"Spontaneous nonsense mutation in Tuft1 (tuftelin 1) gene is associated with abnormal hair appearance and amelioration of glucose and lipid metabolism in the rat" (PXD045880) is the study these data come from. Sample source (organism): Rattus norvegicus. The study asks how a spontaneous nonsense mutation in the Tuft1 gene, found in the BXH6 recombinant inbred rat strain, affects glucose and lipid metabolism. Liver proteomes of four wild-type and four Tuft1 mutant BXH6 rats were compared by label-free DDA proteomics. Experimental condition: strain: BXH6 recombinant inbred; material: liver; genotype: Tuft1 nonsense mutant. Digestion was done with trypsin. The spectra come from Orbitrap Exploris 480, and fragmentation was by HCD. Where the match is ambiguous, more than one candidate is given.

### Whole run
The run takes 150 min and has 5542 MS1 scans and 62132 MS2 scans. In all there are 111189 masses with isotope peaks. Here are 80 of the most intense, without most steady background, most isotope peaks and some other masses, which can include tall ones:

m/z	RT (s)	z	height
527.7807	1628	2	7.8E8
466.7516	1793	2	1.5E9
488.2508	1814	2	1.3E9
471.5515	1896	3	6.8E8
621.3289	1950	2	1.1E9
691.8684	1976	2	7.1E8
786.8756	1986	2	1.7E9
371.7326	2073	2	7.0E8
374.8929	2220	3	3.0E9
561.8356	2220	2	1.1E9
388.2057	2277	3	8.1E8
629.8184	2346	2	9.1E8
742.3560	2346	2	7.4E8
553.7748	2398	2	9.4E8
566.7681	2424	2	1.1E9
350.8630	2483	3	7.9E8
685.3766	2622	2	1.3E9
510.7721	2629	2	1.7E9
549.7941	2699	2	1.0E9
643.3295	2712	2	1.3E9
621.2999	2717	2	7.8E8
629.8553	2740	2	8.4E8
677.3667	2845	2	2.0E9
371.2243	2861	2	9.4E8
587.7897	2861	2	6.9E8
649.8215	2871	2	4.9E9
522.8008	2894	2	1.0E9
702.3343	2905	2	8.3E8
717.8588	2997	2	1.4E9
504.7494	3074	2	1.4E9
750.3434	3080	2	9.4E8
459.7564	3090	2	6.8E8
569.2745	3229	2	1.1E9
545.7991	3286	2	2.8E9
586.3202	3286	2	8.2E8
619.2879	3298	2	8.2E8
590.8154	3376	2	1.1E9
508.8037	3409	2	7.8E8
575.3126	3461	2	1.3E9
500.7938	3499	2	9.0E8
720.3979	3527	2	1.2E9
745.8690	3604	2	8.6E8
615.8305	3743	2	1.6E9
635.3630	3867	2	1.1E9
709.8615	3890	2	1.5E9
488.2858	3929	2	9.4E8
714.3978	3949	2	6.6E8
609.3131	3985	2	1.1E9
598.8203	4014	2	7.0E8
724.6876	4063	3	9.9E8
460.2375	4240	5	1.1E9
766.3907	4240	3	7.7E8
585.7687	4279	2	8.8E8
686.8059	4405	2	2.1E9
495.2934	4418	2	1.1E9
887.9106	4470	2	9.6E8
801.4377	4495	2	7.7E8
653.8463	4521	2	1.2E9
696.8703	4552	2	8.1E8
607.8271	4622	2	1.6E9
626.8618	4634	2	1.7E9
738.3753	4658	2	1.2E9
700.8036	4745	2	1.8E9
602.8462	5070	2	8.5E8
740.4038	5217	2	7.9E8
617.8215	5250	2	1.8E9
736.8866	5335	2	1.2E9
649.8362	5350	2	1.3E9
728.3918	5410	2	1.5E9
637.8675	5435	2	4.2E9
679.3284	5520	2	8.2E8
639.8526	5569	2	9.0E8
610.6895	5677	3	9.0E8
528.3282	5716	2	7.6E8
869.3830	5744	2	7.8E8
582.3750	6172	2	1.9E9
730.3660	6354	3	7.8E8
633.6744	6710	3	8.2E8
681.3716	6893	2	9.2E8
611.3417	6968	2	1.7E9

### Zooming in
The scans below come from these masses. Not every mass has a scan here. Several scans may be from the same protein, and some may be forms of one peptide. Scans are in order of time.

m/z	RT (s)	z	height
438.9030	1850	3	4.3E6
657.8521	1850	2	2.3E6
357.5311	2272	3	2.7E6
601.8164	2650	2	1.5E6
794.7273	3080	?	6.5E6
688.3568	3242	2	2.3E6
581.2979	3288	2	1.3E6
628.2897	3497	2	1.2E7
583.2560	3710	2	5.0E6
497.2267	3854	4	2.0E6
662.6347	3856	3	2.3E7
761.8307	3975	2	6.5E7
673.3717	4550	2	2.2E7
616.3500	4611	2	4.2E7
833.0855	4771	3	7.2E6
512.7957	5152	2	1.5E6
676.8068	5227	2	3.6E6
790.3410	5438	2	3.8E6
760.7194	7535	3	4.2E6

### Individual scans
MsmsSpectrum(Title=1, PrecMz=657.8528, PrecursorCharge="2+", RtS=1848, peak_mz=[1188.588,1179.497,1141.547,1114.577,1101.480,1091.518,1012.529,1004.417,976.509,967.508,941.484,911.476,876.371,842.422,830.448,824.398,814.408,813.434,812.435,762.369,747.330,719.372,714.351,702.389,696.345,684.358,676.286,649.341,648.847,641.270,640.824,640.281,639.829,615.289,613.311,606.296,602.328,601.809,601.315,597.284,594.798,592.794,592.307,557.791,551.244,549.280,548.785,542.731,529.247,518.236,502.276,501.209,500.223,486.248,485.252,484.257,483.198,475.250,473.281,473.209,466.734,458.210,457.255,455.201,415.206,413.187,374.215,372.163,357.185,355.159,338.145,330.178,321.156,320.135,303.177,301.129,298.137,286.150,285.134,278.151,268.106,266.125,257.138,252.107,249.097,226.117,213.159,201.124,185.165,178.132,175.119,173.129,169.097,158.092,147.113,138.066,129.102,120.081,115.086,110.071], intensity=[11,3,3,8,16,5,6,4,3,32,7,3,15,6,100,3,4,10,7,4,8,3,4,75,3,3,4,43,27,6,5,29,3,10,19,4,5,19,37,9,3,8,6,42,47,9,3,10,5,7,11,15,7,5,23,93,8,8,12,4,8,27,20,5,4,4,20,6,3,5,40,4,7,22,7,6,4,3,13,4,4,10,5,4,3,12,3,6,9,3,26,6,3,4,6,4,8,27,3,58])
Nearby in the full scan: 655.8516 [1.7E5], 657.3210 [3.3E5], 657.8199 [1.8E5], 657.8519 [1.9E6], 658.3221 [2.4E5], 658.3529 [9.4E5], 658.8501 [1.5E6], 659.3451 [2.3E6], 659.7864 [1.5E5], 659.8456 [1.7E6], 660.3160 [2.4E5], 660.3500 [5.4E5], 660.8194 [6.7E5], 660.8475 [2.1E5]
Match: LSFHQTQVAQR 0.99
Protein: FAST kinase domain-containing protein 4 (Tbrg4, Q5M9G9)
Fragment annotation: 110.071: imm. H | 120.081: imm. F | 158.092: y1-NH3 | 173.129: a2 | 175.119: y1 | 201.124: b2 | 257.138: int FH-CO | 266.125: int HQ | 285.134: int FH | 286.150: y2-NH3 | 303.177: y2 | 330.178: b3-H2O | 357.185: y3-NH3 | 374.215: y3 | 457.255: a4 | 473.281: y4 | 475.250: y8-H2O 2+ | 484.257: y8 2+ | 485.252: b4 | 500.223: int SFHQ | 548.785: y9-H2O 2+ | 549.280: y9-NH3 2+ | 557.791: y9 2+ | 592.307: y10-H2O 2+ | 592.794: y10-NH3 2+ | 601.315: y10 2+ | 613.311: b5 | 648.847: prec-H2O 2+ | 649.341: prec-NH3 2+ | 696.345: b6-H2O | 702.389: y6 | 714.351: b6 | 812.435: y7-H2O | 824.398: b7-H2O | 830.448: y7 | 842.422: b7 | 941.484: b8 | 967.508: y8 | 1012.529: b9 | 1114.577: y9

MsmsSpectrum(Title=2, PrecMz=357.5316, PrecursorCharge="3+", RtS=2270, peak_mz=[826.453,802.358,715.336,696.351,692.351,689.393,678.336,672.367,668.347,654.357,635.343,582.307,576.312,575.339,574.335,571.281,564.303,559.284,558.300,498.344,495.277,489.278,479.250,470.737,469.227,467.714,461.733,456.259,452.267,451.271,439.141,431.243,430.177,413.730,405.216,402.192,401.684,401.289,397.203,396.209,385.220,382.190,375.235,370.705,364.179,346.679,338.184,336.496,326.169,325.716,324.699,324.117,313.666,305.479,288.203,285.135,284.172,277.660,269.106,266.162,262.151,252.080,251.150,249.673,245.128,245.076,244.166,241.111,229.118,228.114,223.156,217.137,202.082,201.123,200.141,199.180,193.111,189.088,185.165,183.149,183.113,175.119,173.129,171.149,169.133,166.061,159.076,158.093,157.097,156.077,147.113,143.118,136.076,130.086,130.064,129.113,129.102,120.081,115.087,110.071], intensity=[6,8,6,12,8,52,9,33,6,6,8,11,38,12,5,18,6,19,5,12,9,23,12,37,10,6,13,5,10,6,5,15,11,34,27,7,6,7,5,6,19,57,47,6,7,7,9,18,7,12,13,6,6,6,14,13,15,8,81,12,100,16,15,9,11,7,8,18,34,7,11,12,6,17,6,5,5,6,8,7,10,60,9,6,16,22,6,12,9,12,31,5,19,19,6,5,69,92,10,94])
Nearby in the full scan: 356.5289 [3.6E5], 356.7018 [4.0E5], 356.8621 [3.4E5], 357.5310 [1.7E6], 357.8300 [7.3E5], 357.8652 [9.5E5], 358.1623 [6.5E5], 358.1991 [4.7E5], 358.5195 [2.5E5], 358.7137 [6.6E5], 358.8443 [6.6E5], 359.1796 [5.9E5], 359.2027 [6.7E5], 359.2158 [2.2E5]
Match: LMHLSNLSR 0.99
Protein: Ankycorbin (Rai14, Q5U312)
Fragment annotation: 110.071: imm. H | 129.113: imm. R | 158.093: y1-NH3 | 173.129: int LS-CO | 175.119: y1 | 183.113: int LS-H2O | 201.123: int LS | 202.082: int SN | 217.137: a2 | 223.156: int HL-CO | 241.111: int MH-CO | 251.150: int HL | 262.151: y2 | 269.106: int MH | 338.184: int HLS | 364.179: b3-H2O | 375.235: y3 | 382.190: b3 | 405.216: b7 2+ | 413.730: y7 2+ | 470.737: y8-NH3 2+ | 479.250: y8 2+ | 489.278: y4 | 495.277: b4 | 558.300: y5-H2O | 559.284: y5-NH3 | 576.312: y5 | 582.307: b5 | 672.367: y6-NH3 | 678.336: b6-H2O | 689.393: y6 | 696.351: b6 | 826.453: y7

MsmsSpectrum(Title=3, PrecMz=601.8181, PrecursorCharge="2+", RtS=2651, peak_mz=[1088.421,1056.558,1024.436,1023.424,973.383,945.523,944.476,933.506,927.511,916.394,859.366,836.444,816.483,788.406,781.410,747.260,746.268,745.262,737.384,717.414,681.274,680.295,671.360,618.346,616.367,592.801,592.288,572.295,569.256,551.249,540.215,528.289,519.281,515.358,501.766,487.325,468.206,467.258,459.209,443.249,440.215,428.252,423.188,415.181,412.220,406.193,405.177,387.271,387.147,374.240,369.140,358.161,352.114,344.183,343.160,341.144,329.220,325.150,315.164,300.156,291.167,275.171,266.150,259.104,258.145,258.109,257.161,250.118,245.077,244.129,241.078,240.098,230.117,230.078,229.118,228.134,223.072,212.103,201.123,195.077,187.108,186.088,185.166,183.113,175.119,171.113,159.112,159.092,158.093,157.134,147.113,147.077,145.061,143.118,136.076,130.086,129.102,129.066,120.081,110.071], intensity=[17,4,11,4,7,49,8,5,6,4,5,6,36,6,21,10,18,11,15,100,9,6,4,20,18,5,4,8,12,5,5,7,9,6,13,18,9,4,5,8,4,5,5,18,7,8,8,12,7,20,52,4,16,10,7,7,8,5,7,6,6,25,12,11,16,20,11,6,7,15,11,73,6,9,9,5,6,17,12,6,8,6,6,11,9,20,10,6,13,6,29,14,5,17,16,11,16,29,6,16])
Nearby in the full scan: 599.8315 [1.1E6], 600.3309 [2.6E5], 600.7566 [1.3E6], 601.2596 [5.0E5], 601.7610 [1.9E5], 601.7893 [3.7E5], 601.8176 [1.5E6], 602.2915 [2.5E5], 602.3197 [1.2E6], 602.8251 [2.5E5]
Match: EQEVTELVQK 0.99
Protein: Ankycorbin (Rai14, Q5U312)
Fragment annotation: 129.102: y1-H2O | 130.086: y1-NH3 | 147.113: y1 | 183.113: int VT-H2O | 201.123: int VT | 228.134: int VQ | 229.118: int EV | 240.098: b2-H2O | 257.161: y2-H2O | 258.109: b2 | 258.145: y2-NH3 | 275.171: y2 | 344.183: int TEL | 369.140: b3-H2O | 374.240: y3 | 387.147: b3 | 443.249: int VTEL | 459.209: int EVTE | 468.206: b4-H2O | 487.325: y4 | 528.289: y9-H2O 2+ | 569.256: b5-H2O | 616.367: y5 | 717.414: y6 | 816.483: y7 | 927.511: y8-H2O | 945.523: y8 | 1056.558: y9-NH3

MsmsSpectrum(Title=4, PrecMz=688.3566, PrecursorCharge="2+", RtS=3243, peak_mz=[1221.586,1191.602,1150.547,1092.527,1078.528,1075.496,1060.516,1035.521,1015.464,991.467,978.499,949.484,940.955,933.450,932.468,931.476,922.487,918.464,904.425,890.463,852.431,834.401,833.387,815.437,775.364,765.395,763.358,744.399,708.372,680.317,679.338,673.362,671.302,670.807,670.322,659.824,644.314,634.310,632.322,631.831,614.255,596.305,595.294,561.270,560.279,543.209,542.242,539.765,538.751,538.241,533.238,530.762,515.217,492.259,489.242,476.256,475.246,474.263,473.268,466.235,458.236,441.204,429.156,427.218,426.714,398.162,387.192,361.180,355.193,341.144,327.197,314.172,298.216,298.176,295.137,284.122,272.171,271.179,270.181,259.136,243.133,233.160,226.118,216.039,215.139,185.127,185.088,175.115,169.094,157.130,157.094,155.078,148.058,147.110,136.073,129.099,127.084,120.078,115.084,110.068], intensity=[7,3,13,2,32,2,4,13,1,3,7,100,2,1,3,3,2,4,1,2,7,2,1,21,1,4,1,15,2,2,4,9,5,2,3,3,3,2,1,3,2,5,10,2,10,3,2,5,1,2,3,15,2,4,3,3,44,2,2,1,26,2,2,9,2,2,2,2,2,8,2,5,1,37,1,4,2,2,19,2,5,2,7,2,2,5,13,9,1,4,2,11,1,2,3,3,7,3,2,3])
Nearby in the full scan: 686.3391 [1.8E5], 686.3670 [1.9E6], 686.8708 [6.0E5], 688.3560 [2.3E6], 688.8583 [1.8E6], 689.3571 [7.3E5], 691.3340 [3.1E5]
Match: (ac)-AAIEPSGLHPGER 0.99
Protein: Hexokinase-3 (Hk3, P27926)
Fragment annotation: 110.068: imm. H | 185.127: int AI | 215.139: int IE-CO | 243.133: int IE | 270.181: a3 | 284.122: int PGE | 298.176: b3 | 314.172: int AIE | 361.180: y3 | 426.714: y8 2+ | 427.218: b4 | 441.204: y4-NH3 | 458.236: y4 | 466.235: y9-H2O 2+ | 475.246: y9 2+ | 492.259: int PSGLH | 530.762: y10-H2O 2+ | 539.765: y10 2+ | 595.294: y5 | 596.305: y11 2+ | 631.831: y12 2+ | 679.338: prec-H2O 2+ | 708.372: y6 | 765.395: y7 | 852.431: y8 | 918.464: b9 | 931.476: y9-H2O | 932.468: y9-NH3 | 949.484: y9 | 1060.516: y10-H2O | 1078.528: y10 | 1191.602: y11

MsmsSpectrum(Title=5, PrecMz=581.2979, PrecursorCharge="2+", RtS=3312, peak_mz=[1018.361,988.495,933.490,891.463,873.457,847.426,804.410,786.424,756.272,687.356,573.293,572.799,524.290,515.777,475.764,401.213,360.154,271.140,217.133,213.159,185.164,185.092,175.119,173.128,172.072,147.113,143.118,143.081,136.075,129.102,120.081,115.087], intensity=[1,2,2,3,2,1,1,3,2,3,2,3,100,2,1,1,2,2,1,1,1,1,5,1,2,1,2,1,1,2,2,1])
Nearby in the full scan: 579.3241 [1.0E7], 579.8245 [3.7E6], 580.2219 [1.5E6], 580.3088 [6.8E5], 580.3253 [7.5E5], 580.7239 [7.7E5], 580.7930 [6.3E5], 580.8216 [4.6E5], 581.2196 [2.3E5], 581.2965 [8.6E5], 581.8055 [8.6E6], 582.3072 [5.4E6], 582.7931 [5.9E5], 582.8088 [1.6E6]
Match: NGVMDTVQIGK 0.90
Protein: MICOS complex subunit (Apool, A6IV95)
Fragment annotation: 129.102: y1-H2O | 147.113: y1 | 172.072: b2 | 271.140: b3 | 873.457: y8-H2O | 891.463: y8

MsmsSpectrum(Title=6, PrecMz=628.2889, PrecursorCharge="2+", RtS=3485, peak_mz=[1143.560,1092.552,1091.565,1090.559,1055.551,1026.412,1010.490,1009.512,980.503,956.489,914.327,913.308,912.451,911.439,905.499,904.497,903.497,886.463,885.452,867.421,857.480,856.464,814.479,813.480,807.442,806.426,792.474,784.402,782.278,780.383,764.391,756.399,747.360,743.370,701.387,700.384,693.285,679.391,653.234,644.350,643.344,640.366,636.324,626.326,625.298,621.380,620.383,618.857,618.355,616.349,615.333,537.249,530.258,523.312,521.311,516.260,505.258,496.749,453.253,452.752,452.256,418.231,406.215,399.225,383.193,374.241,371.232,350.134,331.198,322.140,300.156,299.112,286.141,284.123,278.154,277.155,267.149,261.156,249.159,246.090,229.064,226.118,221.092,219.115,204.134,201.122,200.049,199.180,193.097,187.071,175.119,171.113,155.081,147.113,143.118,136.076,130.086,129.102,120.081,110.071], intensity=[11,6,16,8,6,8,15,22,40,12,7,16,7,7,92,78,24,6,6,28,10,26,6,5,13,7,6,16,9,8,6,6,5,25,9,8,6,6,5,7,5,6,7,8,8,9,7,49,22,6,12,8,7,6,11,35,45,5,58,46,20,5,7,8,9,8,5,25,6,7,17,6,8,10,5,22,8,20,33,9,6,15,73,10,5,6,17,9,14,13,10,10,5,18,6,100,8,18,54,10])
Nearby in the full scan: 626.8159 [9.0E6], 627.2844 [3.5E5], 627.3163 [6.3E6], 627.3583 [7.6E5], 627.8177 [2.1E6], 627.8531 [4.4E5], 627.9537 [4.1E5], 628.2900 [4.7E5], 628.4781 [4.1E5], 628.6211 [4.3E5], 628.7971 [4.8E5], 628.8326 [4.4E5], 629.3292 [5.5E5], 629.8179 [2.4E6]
Match: ETNFQVMQMK 0.85
Protein: Cytoskeleton-associated protein 5 (Ckap5, A0A8I6ALB1)
Fragment annotation: 120.081: imm. F | 129.102: y1-H2O | 130.086: y1-NH3 | 147.113: y1 | 278.154: y2 | 406.215: y3 | 537.249: y4 | 636.324: y5 | 747.360: y6-NH3 | 764.391: y6 | 911.439: y7 | 912.451: y7 M+1
Probable co-eluting peptide: YGEPGEVFINK [z=2] - 221.092: b2 | 261.156: y2 | 350.134: b3 | 374.241: y3 | 521.311: y4 | 903.497: y8

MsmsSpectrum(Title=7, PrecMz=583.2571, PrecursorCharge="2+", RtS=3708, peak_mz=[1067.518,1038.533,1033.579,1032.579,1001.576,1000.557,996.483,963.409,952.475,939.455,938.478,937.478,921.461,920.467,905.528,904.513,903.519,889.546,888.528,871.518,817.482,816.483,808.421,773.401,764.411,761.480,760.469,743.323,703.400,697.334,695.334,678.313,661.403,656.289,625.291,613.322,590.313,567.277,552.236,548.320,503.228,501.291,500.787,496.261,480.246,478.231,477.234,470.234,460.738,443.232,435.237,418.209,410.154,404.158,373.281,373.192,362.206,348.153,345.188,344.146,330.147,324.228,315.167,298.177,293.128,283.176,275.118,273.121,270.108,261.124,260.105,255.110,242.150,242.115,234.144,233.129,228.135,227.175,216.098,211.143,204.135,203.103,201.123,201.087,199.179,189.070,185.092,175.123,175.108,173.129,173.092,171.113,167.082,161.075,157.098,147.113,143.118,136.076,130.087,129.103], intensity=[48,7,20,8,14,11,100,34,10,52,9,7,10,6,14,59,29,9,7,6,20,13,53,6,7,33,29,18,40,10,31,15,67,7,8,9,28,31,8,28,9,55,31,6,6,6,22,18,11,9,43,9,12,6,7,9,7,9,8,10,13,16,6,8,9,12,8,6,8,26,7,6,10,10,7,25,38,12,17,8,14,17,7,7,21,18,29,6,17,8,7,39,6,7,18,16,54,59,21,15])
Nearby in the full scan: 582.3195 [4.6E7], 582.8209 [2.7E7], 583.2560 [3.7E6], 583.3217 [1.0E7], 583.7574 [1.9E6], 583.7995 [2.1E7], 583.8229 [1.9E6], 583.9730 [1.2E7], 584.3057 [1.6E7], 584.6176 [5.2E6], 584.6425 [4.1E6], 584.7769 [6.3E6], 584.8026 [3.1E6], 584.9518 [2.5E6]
Match: TTGYSFVNC(mmts)K 0.90
Protein: Elongation factor Ts, mitochondrial (Tsfm, Q9QYU2)
Fragment annotation: 129.103: y1-H2O | 130.087: y1-NH3 | 136.076: imm. Y | 147.113: y1 | 175.108: a2 | 185.092: b2-H2O | 203.103: b2 | 242.115: b3-H2O | 410.154: y3 | 656.289: y5 | 743.323: y6 | 963.409: y8
Probable co-eluting peptide: VAGMLQSFEGK [z=2] - 171.113: b2 | 204.135: y2 | 228.135: b3 | 480.246: y4 | 567.277: y5 | 695.334: y6 | 808.421: y7 | 996.483: y9 | 1067.518: y10

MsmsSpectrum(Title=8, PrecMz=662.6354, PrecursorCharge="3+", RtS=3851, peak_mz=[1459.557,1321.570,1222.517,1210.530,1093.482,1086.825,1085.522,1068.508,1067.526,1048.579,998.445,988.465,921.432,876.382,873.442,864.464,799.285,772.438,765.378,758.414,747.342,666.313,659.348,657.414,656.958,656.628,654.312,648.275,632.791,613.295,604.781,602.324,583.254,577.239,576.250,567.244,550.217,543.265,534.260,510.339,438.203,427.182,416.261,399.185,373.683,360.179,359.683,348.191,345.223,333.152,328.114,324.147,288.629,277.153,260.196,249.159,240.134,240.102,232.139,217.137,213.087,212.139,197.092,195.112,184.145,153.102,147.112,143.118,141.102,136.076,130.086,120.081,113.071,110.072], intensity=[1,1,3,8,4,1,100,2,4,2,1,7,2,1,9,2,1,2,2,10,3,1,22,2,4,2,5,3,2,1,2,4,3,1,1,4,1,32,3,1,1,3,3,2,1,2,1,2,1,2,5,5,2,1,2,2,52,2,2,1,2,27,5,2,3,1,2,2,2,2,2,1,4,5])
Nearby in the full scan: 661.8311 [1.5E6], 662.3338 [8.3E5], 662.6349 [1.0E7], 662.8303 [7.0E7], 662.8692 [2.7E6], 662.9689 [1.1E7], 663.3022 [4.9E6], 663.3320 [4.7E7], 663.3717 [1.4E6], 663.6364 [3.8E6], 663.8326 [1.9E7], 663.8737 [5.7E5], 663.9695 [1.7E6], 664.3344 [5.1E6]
Match: QQAEHAVEGDC(mmts)DFHILK 0.90
Protein: Alpha-2-HS-glycoprotein (Ahsg, P24090)
Fragment annotation: 110.072: imm. H | 120.081: imm. F | 130.086: y1-NH3 | 147.112: y1 | 240.102: b2-NH3 | 260.196: y2 | 288.629: b5-H2O 2+ | 324.147: b6-H2O 2+ | 333.152: b6 2+ | 373.683: b7-H2O 2+ | 438.203: b8-H2O 2+ | 510.339: y4 | 576.250: b5-H2O | 577.239: b5-NH3 | 648.275: b6-NH3 | 656.628: prec-H2O 3+ | 656.958: prec-NH3 3+ | 657.414: y5 | 747.342: b7-NH3 | 772.438: y6 | 876.382: b8-NH3 | 921.432: y7 | 1093.482: y9 | 1222.517: y10 | 1321.570: y11

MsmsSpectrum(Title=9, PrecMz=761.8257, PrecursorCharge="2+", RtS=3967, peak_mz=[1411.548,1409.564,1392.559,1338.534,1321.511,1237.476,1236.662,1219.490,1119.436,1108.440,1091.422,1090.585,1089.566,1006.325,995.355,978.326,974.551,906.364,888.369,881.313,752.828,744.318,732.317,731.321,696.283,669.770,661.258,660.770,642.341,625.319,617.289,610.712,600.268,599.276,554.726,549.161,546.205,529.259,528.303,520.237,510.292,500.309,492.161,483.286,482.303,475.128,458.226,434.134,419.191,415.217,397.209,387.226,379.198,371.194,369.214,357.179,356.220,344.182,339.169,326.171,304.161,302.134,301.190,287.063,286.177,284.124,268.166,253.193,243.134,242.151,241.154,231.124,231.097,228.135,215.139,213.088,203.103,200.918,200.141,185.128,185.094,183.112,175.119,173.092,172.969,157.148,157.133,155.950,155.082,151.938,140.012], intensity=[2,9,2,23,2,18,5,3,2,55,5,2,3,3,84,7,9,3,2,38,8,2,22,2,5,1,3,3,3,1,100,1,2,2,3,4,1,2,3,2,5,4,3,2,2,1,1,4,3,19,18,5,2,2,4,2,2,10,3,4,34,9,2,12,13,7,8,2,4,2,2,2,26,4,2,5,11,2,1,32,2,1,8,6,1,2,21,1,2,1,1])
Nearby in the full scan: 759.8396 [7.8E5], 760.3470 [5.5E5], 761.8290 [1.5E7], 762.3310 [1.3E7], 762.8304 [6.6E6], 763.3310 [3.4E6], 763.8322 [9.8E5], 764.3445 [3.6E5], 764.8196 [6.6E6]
Match: IATELNC(mmts)DPTDER 0.90
Protein: Kynureninase (Kynu, P70712)
Fragment annotation: 155.082: int AT-H2O | 157.133: a2 | 173.092: int AT | 175.119: y1 | 185.128: b2 | 200.141: int LN-CO | 203.103: int TE-CO | 213.088: int DP | 215.139: int EL-CO | 228.135: int LN | 231.097: int TE | 243.134: int EL | 268.166: b3-H2O | 284.124: int ATE-H2O | 286.177: b3 | 302.134: int ATE | 304.161: y2 | 326.171: int TEL-H2O | 339.169: int ELN-H2O | 344.182: int TEL | 357.179: int ELN | 387.226: a4 | 397.209: b4-H2O | 415.217: b4 | 419.191: y3 | 458.226: int TELN | 492.161: int LNC(mmts)D | 500.309: a5 | 510.292: b5-H2O | 520.237: y4 | 528.303: b5 | 546.205: y9-NH3 2+ | 554.726: y9 2+ | 599.276: y5-H2O | 600.268: y5-NH3 | 617.289: y5 | 625.319: b6-NH3 | 642.341: b6 | 660.770: y11-H2O 2+ | 661.258: y11-NH3 2+ | 669.770: y11 2+ | 696.283: y12-H2O 2+ | 732.317: y6 | 752.828: prec-H2O 2+ | 881.313: y7 | 888.369: b8-H2O | 906.364: b8 | 978.326: y8-NH3 | 995.355: y8 | 1091.422: y9-NH3 | 1108.440: y9 | 1219.490: b11 | 1237.476: y10 | 1321.511: y11-NH3 | 1338.534: y11 | 1392.559: y12-NH3 | 1409.564: y12

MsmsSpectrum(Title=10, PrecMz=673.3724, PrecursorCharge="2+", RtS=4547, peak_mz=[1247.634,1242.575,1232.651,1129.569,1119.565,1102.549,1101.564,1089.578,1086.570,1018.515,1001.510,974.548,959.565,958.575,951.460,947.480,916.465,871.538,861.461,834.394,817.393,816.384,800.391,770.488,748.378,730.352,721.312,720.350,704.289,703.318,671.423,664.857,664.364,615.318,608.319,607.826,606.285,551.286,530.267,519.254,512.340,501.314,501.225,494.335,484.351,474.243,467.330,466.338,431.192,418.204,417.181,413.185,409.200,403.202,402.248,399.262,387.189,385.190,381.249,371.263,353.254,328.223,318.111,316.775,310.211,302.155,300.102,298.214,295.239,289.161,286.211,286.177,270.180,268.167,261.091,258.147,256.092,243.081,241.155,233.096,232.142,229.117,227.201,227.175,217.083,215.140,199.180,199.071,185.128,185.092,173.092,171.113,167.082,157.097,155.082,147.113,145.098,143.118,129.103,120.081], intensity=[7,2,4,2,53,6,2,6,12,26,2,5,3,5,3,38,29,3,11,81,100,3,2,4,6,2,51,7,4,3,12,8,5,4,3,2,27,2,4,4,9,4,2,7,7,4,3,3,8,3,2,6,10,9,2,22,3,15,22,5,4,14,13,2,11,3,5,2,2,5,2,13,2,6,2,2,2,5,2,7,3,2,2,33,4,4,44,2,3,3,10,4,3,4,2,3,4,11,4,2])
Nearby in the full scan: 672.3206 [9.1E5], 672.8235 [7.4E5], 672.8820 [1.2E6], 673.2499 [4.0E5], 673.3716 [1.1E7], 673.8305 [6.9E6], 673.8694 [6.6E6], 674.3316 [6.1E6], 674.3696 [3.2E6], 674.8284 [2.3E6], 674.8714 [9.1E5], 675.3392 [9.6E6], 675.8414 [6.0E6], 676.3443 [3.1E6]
Match: LLTAILDSTERN 0.99
Protein: Kynureninase (Kynu, P70712)
Fragment annotation: 145.098: int TA-CO | 155.082: int TA-H2O | 173.092: int TA | 185.128: int AI | 199.180: a2 | 215.140: int LT | 227.175: b2 | 229.117: int LD | 268.167: int LTA-H2O | 286.177: int LTA | 289.161: y2 | 298.214: int AIL | 310.211: b3-H2O | 328.223: b3 | 371.263: a4 | 381.249: b4-H2O | 399.262: b4 | 418.204: y3 | 474.243: y8 2+ | 484.351: a5 | 494.335: b5-H2O | 512.340: b5 | 519.254: y4 | 551.286: y10-H2O 2+ | 606.285: y5 | 607.826: y11-H2O 2+ | 608.319: y11-NH3 2+ | 664.364: prec-H2O 2+ | 664.857: prec-NH3 2+ | 704.289: y6-NH3 | 721.312: y6 | 816.384: y7-H2O | 834.394: y7 | 947.480: y8 | 1018.515: y9 | 1101.564: y10-H2O | 1119.565: y10 | 1232.651: y11
Probable co-eluting peptide: EMGIVPSWGGASR [z=2] - 261.091: b2 | 318.111: b3 | 530.267: b5 | 817.393: y8 | 916.465: y9 | 1086.570: y11

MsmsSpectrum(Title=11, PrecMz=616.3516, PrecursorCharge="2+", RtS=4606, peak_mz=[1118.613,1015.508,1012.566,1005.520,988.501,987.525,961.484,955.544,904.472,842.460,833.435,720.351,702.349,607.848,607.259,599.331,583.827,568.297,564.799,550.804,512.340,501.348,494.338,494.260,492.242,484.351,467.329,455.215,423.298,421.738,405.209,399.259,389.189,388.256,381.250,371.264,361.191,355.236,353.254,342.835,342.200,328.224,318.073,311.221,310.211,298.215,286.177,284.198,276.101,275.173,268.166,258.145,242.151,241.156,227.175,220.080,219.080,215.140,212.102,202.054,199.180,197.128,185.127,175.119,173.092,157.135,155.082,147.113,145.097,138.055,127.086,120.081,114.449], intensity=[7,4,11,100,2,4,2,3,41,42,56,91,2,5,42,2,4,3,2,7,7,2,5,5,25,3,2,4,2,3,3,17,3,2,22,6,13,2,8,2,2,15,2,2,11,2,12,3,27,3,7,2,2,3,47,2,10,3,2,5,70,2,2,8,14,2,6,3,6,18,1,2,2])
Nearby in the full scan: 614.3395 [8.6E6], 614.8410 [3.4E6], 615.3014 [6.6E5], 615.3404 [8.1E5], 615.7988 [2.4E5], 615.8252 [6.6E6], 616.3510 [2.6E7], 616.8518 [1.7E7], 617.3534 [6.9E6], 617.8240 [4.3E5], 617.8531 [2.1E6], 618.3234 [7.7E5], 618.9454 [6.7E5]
Relative to scan 10, this peptide measures about 114.04 Da lighter. Recurring here: that scan's b2, b3, b4 and b5. Moved by the same mass: scan 10's y2 to 175.119 (y1 here), y4 to 405.209 (y3 here), y5 to 492.242 (y4 here), y7 to 720.351 (y6 here), y8 to 833.435 (y7 here).
Match: LLTAILDSTER 0.99
Protein: Kynureninase (Kynu, P70712)
Fragment annotation: 145.097: int TA-CO | 155.082: int TA-H2O | 157.135: int AI-CO | 173.092: int TA | 175.119: y1 | 185.127: int AI | 197.128: int LT-H2O | 199.180: a2 | 215.140: int LT | 227.175: b2 | 268.166: int LTA-H2O | 286.177: int LTA | 310.211: b3-H2O | 328.224: b3 | 342.200: int ILD | 371.264: a4 | 381.250: b4-H2O | 399.259: b4 | 405.209: y3 | 484.351: a5 | 492.242: y4 | 494.260: y9-H2O 2+ | 494.338: b5-H2O | 512.340: b5 | 550.804: y10-H2O 2+ | 720.351: y6 | 833.435: y7 | 904.472: y8 | 988.501: y9-NH3 | 1005.520: y9 | 1118.613: y10
Probable co-eluting peptide: AM(ox)GLPEDLIQK [z=2] - 147.113: y1 | 219.080: b2 | 275.173: y2 | 276.101: b3 | 388.256: y3 | 842.460: y7 | 955.544: y8 | 1012.566: y9

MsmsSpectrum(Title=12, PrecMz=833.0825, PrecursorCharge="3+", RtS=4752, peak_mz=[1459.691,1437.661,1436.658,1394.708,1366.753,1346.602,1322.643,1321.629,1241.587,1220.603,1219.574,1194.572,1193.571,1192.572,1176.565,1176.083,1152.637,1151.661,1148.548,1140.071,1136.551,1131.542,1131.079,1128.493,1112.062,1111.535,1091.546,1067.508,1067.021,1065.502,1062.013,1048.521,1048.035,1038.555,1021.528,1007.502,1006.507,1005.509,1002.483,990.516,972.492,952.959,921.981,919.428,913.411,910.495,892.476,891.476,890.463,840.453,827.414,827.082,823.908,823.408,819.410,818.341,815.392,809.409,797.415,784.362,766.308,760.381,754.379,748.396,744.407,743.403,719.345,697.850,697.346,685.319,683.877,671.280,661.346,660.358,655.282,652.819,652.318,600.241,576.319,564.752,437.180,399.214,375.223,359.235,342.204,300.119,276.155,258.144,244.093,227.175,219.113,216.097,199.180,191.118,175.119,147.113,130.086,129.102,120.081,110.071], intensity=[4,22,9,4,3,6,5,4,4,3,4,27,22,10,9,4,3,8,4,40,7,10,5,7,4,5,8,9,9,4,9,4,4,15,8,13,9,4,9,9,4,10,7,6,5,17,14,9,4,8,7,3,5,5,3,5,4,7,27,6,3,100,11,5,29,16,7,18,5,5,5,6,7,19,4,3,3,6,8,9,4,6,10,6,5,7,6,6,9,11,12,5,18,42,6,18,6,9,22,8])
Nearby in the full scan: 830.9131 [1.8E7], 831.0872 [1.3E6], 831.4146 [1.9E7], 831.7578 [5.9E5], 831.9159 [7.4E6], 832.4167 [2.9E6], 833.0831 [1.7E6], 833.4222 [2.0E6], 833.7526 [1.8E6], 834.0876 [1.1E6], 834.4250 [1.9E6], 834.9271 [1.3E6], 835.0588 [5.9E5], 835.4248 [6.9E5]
Match: AFPSDHYAIESQIQLHGLDVEK 0.99
Protein: Kynureninase (Kynu, P70712)
Fragment annotation: 110.071: imm. H | 120.081: imm. F | 129.102: y1-H2O | 130.086: y1-NH3 | 147.113: y1 | 191.118: a2 | 216.097: int SQ | 219.113: b2 | 258.144: y2-H2O | 276.155: y2 | 300.119: int PSD | 375.223: y3 | 399.214: y7 2+ | 437.180: int PSDH | 576.319: y10 2+ | 600.241: int PSDHY | 655.282: b6 | 660.358: y6 | 671.280: int PSDHYA | 683.877: y12 2+ | 748.396: y13 2+ | 760.381: y20 3+ | 797.415: y7 | 809.409: y21 3+ | 818.341: b7 | 827.082: prec-H2O 3+ | 827.414: prec-NH3 3+ | 840.453: y15 2+ | 892.476: y8-H2O | 910.495: y8 | 921.981: y16 2+ | 990.516: y17 2+ | 1002.483: b9 | 1021.528: y9-NH3 | 1038.555: y9 | 1048.035: y18 2+ | 1062.013: b19 2+ | 1091.546: y19 2+ | 1111.535: b20 2+ | 1131.079: y20-H2O 2+ | 1131.542: y20-NH3 2+ | 1140.071: y20 2+ | 1151.661: y10 | 1176.083: b21 2+ | 1346.602: b12 | 1366.753: y12 | 1459.691: b13

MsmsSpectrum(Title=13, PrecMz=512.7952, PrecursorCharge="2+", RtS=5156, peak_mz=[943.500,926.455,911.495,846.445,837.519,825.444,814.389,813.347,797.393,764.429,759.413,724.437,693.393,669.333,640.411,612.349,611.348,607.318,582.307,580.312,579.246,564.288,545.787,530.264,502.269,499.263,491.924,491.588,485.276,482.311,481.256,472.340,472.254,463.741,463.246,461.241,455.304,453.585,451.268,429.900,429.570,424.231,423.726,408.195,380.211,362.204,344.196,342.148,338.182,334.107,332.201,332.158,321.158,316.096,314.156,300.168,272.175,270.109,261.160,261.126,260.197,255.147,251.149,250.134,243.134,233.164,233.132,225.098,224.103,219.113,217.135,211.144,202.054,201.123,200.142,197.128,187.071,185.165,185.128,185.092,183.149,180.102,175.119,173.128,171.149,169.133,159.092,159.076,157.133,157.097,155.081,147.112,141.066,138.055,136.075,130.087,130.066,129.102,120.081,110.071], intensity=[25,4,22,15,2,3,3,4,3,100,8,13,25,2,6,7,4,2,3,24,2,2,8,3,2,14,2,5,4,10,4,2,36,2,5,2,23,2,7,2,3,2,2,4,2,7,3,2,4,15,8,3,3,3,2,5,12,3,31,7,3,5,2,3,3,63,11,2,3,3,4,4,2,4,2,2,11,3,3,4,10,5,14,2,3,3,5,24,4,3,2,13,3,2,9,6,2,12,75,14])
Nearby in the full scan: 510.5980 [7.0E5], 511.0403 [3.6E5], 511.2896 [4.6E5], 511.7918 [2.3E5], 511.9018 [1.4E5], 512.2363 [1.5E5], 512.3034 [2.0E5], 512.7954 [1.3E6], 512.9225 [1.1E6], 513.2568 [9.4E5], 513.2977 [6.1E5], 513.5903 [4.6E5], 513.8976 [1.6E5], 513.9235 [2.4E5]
Match: LFAIEIYR 0.99
Protein: Cytoskeleton-associated protein 5 (Ckap5, A0A8I6ALB1)
Fragment annotation: 120.081: imm. F | 136.075: imm. Y | 157.133: int AI-CO | 175.119: y1 | 185.128: int AI | 219.113: int FA | 233.164: a2 | 243.134: int IE | 261.160: b2 | 321.158: y2-NH3 | 338.182: y2 | 451.268: y3 | 461.241: int FAIE | 580.312: y4 | 693.393: y5 | 764.429: y6 | 911.495: y7
Probable co-eluting peptide: DAM(ox)LFPSFIHSQK [z=3] - 147.112: y1 | 187.071: b2 | 334.107: b3 | 362.204: y3 | 499.263: y4 | 612.349: y5 | 759.413: y6 | 846.445: y7 | 943.500: y8

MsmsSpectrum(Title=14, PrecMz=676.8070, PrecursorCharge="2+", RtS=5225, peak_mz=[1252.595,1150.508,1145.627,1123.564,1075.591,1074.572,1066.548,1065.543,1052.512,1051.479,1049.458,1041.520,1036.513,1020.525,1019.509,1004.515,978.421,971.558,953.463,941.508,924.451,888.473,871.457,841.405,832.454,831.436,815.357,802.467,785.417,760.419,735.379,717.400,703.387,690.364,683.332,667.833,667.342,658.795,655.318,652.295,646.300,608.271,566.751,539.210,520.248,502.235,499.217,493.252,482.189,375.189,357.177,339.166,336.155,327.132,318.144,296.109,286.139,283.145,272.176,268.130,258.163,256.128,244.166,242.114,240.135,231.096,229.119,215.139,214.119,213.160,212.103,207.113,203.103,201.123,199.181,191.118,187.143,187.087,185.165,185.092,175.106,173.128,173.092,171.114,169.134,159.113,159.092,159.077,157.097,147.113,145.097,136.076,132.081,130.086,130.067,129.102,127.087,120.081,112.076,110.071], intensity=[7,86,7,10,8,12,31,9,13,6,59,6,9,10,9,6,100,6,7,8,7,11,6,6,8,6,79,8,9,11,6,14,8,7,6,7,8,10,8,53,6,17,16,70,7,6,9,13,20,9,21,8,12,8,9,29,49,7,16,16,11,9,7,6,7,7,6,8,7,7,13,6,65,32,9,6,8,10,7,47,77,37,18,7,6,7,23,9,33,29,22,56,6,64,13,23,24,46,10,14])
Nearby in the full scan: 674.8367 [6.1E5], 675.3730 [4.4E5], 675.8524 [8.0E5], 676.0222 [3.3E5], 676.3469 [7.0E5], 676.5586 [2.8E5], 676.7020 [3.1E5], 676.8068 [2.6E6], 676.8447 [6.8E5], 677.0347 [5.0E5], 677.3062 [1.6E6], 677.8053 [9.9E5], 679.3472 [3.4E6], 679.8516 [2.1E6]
Match: TTTAYYIGWC(mmts)K 0.99
Protein: MICOS complex subunit (Apool, A6IV95)
Fragment annotation: 129.102: y1-H2O | 130.086: y1-NH3 | 136.076: imm. Y | 145.097: int TA-CO | 147.113: y1 | 159.092: imm. W | 171.114: int IG | 173.092: int TA | 175.106: a2 | 185.092: b2-H2O | 203.103: b2 | 286.139: b3-H2O | 296.109: y2 | 318.144: int TAY-H2O | 327.132: int YY | 336.155: int TAY | 357.177: b4-H2O | 375.189: b4 | 482.189: y3 | 499.217: int TAYY | 539.210: y4 | 566.751: y9-H2O 2+ | 652.295: y5 | 815.357: y6 | 978.421: y7 | 1049.458: y8 | 1150.508: y9

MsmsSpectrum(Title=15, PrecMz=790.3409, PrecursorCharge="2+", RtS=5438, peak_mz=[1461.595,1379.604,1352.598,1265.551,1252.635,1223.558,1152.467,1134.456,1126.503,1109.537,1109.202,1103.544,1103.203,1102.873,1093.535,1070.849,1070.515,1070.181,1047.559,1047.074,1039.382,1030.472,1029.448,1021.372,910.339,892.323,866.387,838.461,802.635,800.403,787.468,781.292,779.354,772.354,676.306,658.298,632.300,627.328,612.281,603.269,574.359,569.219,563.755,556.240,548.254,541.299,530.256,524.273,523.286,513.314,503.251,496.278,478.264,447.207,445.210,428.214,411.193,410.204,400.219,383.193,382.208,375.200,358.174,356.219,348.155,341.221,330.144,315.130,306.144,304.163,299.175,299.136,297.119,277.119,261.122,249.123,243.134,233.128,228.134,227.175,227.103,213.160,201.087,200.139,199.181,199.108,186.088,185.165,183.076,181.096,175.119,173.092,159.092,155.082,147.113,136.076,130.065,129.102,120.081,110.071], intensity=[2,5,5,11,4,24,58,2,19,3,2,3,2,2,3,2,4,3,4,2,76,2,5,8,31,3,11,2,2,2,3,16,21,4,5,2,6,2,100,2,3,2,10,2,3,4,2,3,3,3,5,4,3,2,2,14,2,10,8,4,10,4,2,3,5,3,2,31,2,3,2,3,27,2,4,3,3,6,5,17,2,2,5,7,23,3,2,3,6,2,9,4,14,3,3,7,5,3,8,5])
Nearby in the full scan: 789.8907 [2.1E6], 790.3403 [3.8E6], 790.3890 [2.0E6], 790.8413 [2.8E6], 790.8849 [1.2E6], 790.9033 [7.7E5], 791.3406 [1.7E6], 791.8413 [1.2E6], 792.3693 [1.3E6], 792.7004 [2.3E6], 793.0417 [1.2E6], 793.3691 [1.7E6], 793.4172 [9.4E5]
Match: EANLLEEC(mmts)EQAER 0.99
Protein: ERO1-like protein alpha (Ero1a, Q8R4A1)
Fragment annotation: 173.092: a2 | 175.119: y1 | 183.076: b2-H2O | 186.088: int AN | 199.181: int LL-CO | 200.139: int NL-CO | 201.087: b2 | 227.175: int LL | 228.134: int NL | 243.134: int LE | 297.119: b3-H2O | 304.163: y2 | 315.130: b3 | 341.221: int NLL | 356.219: int LLE | 358.174: y3-NH3 | 375.200: y3 | 400.219: a4 | 410.204: b4-H2O | 428.214: b4 | 523.286: b5-H2O | 524.273: b5-NH3 | 541.299: b5 | 632.300: y5 | 781.292: y6 | 892.323: y7-H2O | 910.339: y7 | 1021.372: y8-H2O | 1039.382: y8 | 1134.456: y9-H2O | 1152.467: y9 | 1265.551: y10 | 1379.604: y11

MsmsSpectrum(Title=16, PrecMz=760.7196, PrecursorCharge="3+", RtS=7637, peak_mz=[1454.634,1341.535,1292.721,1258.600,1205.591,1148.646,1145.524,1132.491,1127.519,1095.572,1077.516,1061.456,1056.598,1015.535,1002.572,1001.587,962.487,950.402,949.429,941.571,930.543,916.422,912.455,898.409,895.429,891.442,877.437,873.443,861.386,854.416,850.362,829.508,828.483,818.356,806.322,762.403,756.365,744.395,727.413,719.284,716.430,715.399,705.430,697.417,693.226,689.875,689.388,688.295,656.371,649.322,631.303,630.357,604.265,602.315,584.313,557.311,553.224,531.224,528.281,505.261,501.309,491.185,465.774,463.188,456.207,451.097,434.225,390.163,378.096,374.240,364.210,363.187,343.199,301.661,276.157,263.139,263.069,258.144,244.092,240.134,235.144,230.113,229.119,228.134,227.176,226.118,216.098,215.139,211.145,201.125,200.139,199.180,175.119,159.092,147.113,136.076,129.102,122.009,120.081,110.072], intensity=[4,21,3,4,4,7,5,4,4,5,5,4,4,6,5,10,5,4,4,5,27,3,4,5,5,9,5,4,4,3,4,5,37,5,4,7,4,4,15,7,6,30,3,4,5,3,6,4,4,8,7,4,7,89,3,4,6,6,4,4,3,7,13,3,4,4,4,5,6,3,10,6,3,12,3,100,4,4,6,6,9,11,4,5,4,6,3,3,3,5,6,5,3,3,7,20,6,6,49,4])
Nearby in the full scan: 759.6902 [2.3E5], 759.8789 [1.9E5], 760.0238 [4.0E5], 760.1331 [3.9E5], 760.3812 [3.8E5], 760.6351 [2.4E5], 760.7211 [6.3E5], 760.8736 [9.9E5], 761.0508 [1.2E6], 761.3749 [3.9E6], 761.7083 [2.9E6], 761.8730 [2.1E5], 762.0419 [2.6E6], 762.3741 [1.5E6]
Match: DM(ox)DLIDVNEAFAPQFLAVQK 0.90
Protein: 3-ketoacyl-CoA thiolase, mitochondrial (Acaa2, P13437)
Fragment annotation: 120.081: imm. F | 129.102: y1-H2O | 147.113: y1 | 258.144: y2-NH3 | 263.069: b2 | 374.240: y3 | 378.096: b3 | 463.188: a4 | 465.774: y8 2+ | 491.185: b4 | 604.265: b5 | 705.430: y6 | 719.284: b6 | 818.356: b7 | 930.543: y8 | 1001.587: y9 | 1061.456: b9 | 1132.491: b10 | 1148.646: y10

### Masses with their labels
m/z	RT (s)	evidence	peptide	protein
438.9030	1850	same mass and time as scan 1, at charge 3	LSFHQTQVAQR	Tbrg4
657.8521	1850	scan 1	LSFHQTQVAQR	Tbrg4
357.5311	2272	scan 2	LMHLSNLSR	Rai14
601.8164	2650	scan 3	EQEVTELVQK	Rai14
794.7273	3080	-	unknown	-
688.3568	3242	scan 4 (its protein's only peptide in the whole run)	(ac)-AAIEPSGLHPGER	Hk3 (rests on one peptide)
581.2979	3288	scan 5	NGVMDTVQIGK	Apool
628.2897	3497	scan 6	ETNFQVMQMK	Ckap5
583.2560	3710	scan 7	TTGYSFVNC(mmts)K	Tsfm
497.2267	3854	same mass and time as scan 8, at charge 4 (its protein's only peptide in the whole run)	QQAEHAVEGDC(mmts)DFHILK	Ahsg (rests on one peptide)
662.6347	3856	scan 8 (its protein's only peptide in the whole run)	QQAEHAVEGDC(mmts)DFHILK	Ahsg (rests on one peptide)
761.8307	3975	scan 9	IATELNC(mmts)DPTDER	Kynu
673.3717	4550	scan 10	LLTAILDSTERN	Kynu
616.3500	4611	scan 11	LLTAILDSTER	Kynu
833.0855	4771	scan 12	AFPSDHYAIESQIQLHGLDVEK	Kynu
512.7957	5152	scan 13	LFAIEIYR	Ckap5
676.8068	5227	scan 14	TTTAYYIGWC(mmts)K	Apool
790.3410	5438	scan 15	EANLLEEC(mmts)EQAER	Ero1a
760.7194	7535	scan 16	DM(ox)DLIDVNEAFAPQFLAVQK	Acaa2

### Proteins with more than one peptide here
- Scans 2 and 3: 2 peptides of Ankycorbin (Rai14, Q5U312). These scans cover residues 682-690 and 844-853 of its 978 residues.
- Scans 5 and 14: 2 peptides of MICOS complex subunit (Apool, A6IV95). These scans cover residues 70-80 and 88-98 of its 265 residues.
- Scans 6 and 13: 2 peptides of Cytoskeleton-associated protein 5 (Ckap5, A0A8I6ALB1). These scans cover residues 186-193 and 652-661 of its 2040 residues.
- Scans 9, 10, 11 and 12: 4 peptides of Kynureninase (Kynu, P70712). These scans cover residues 16-28, 164-185 and 453-464 of its 464 residues.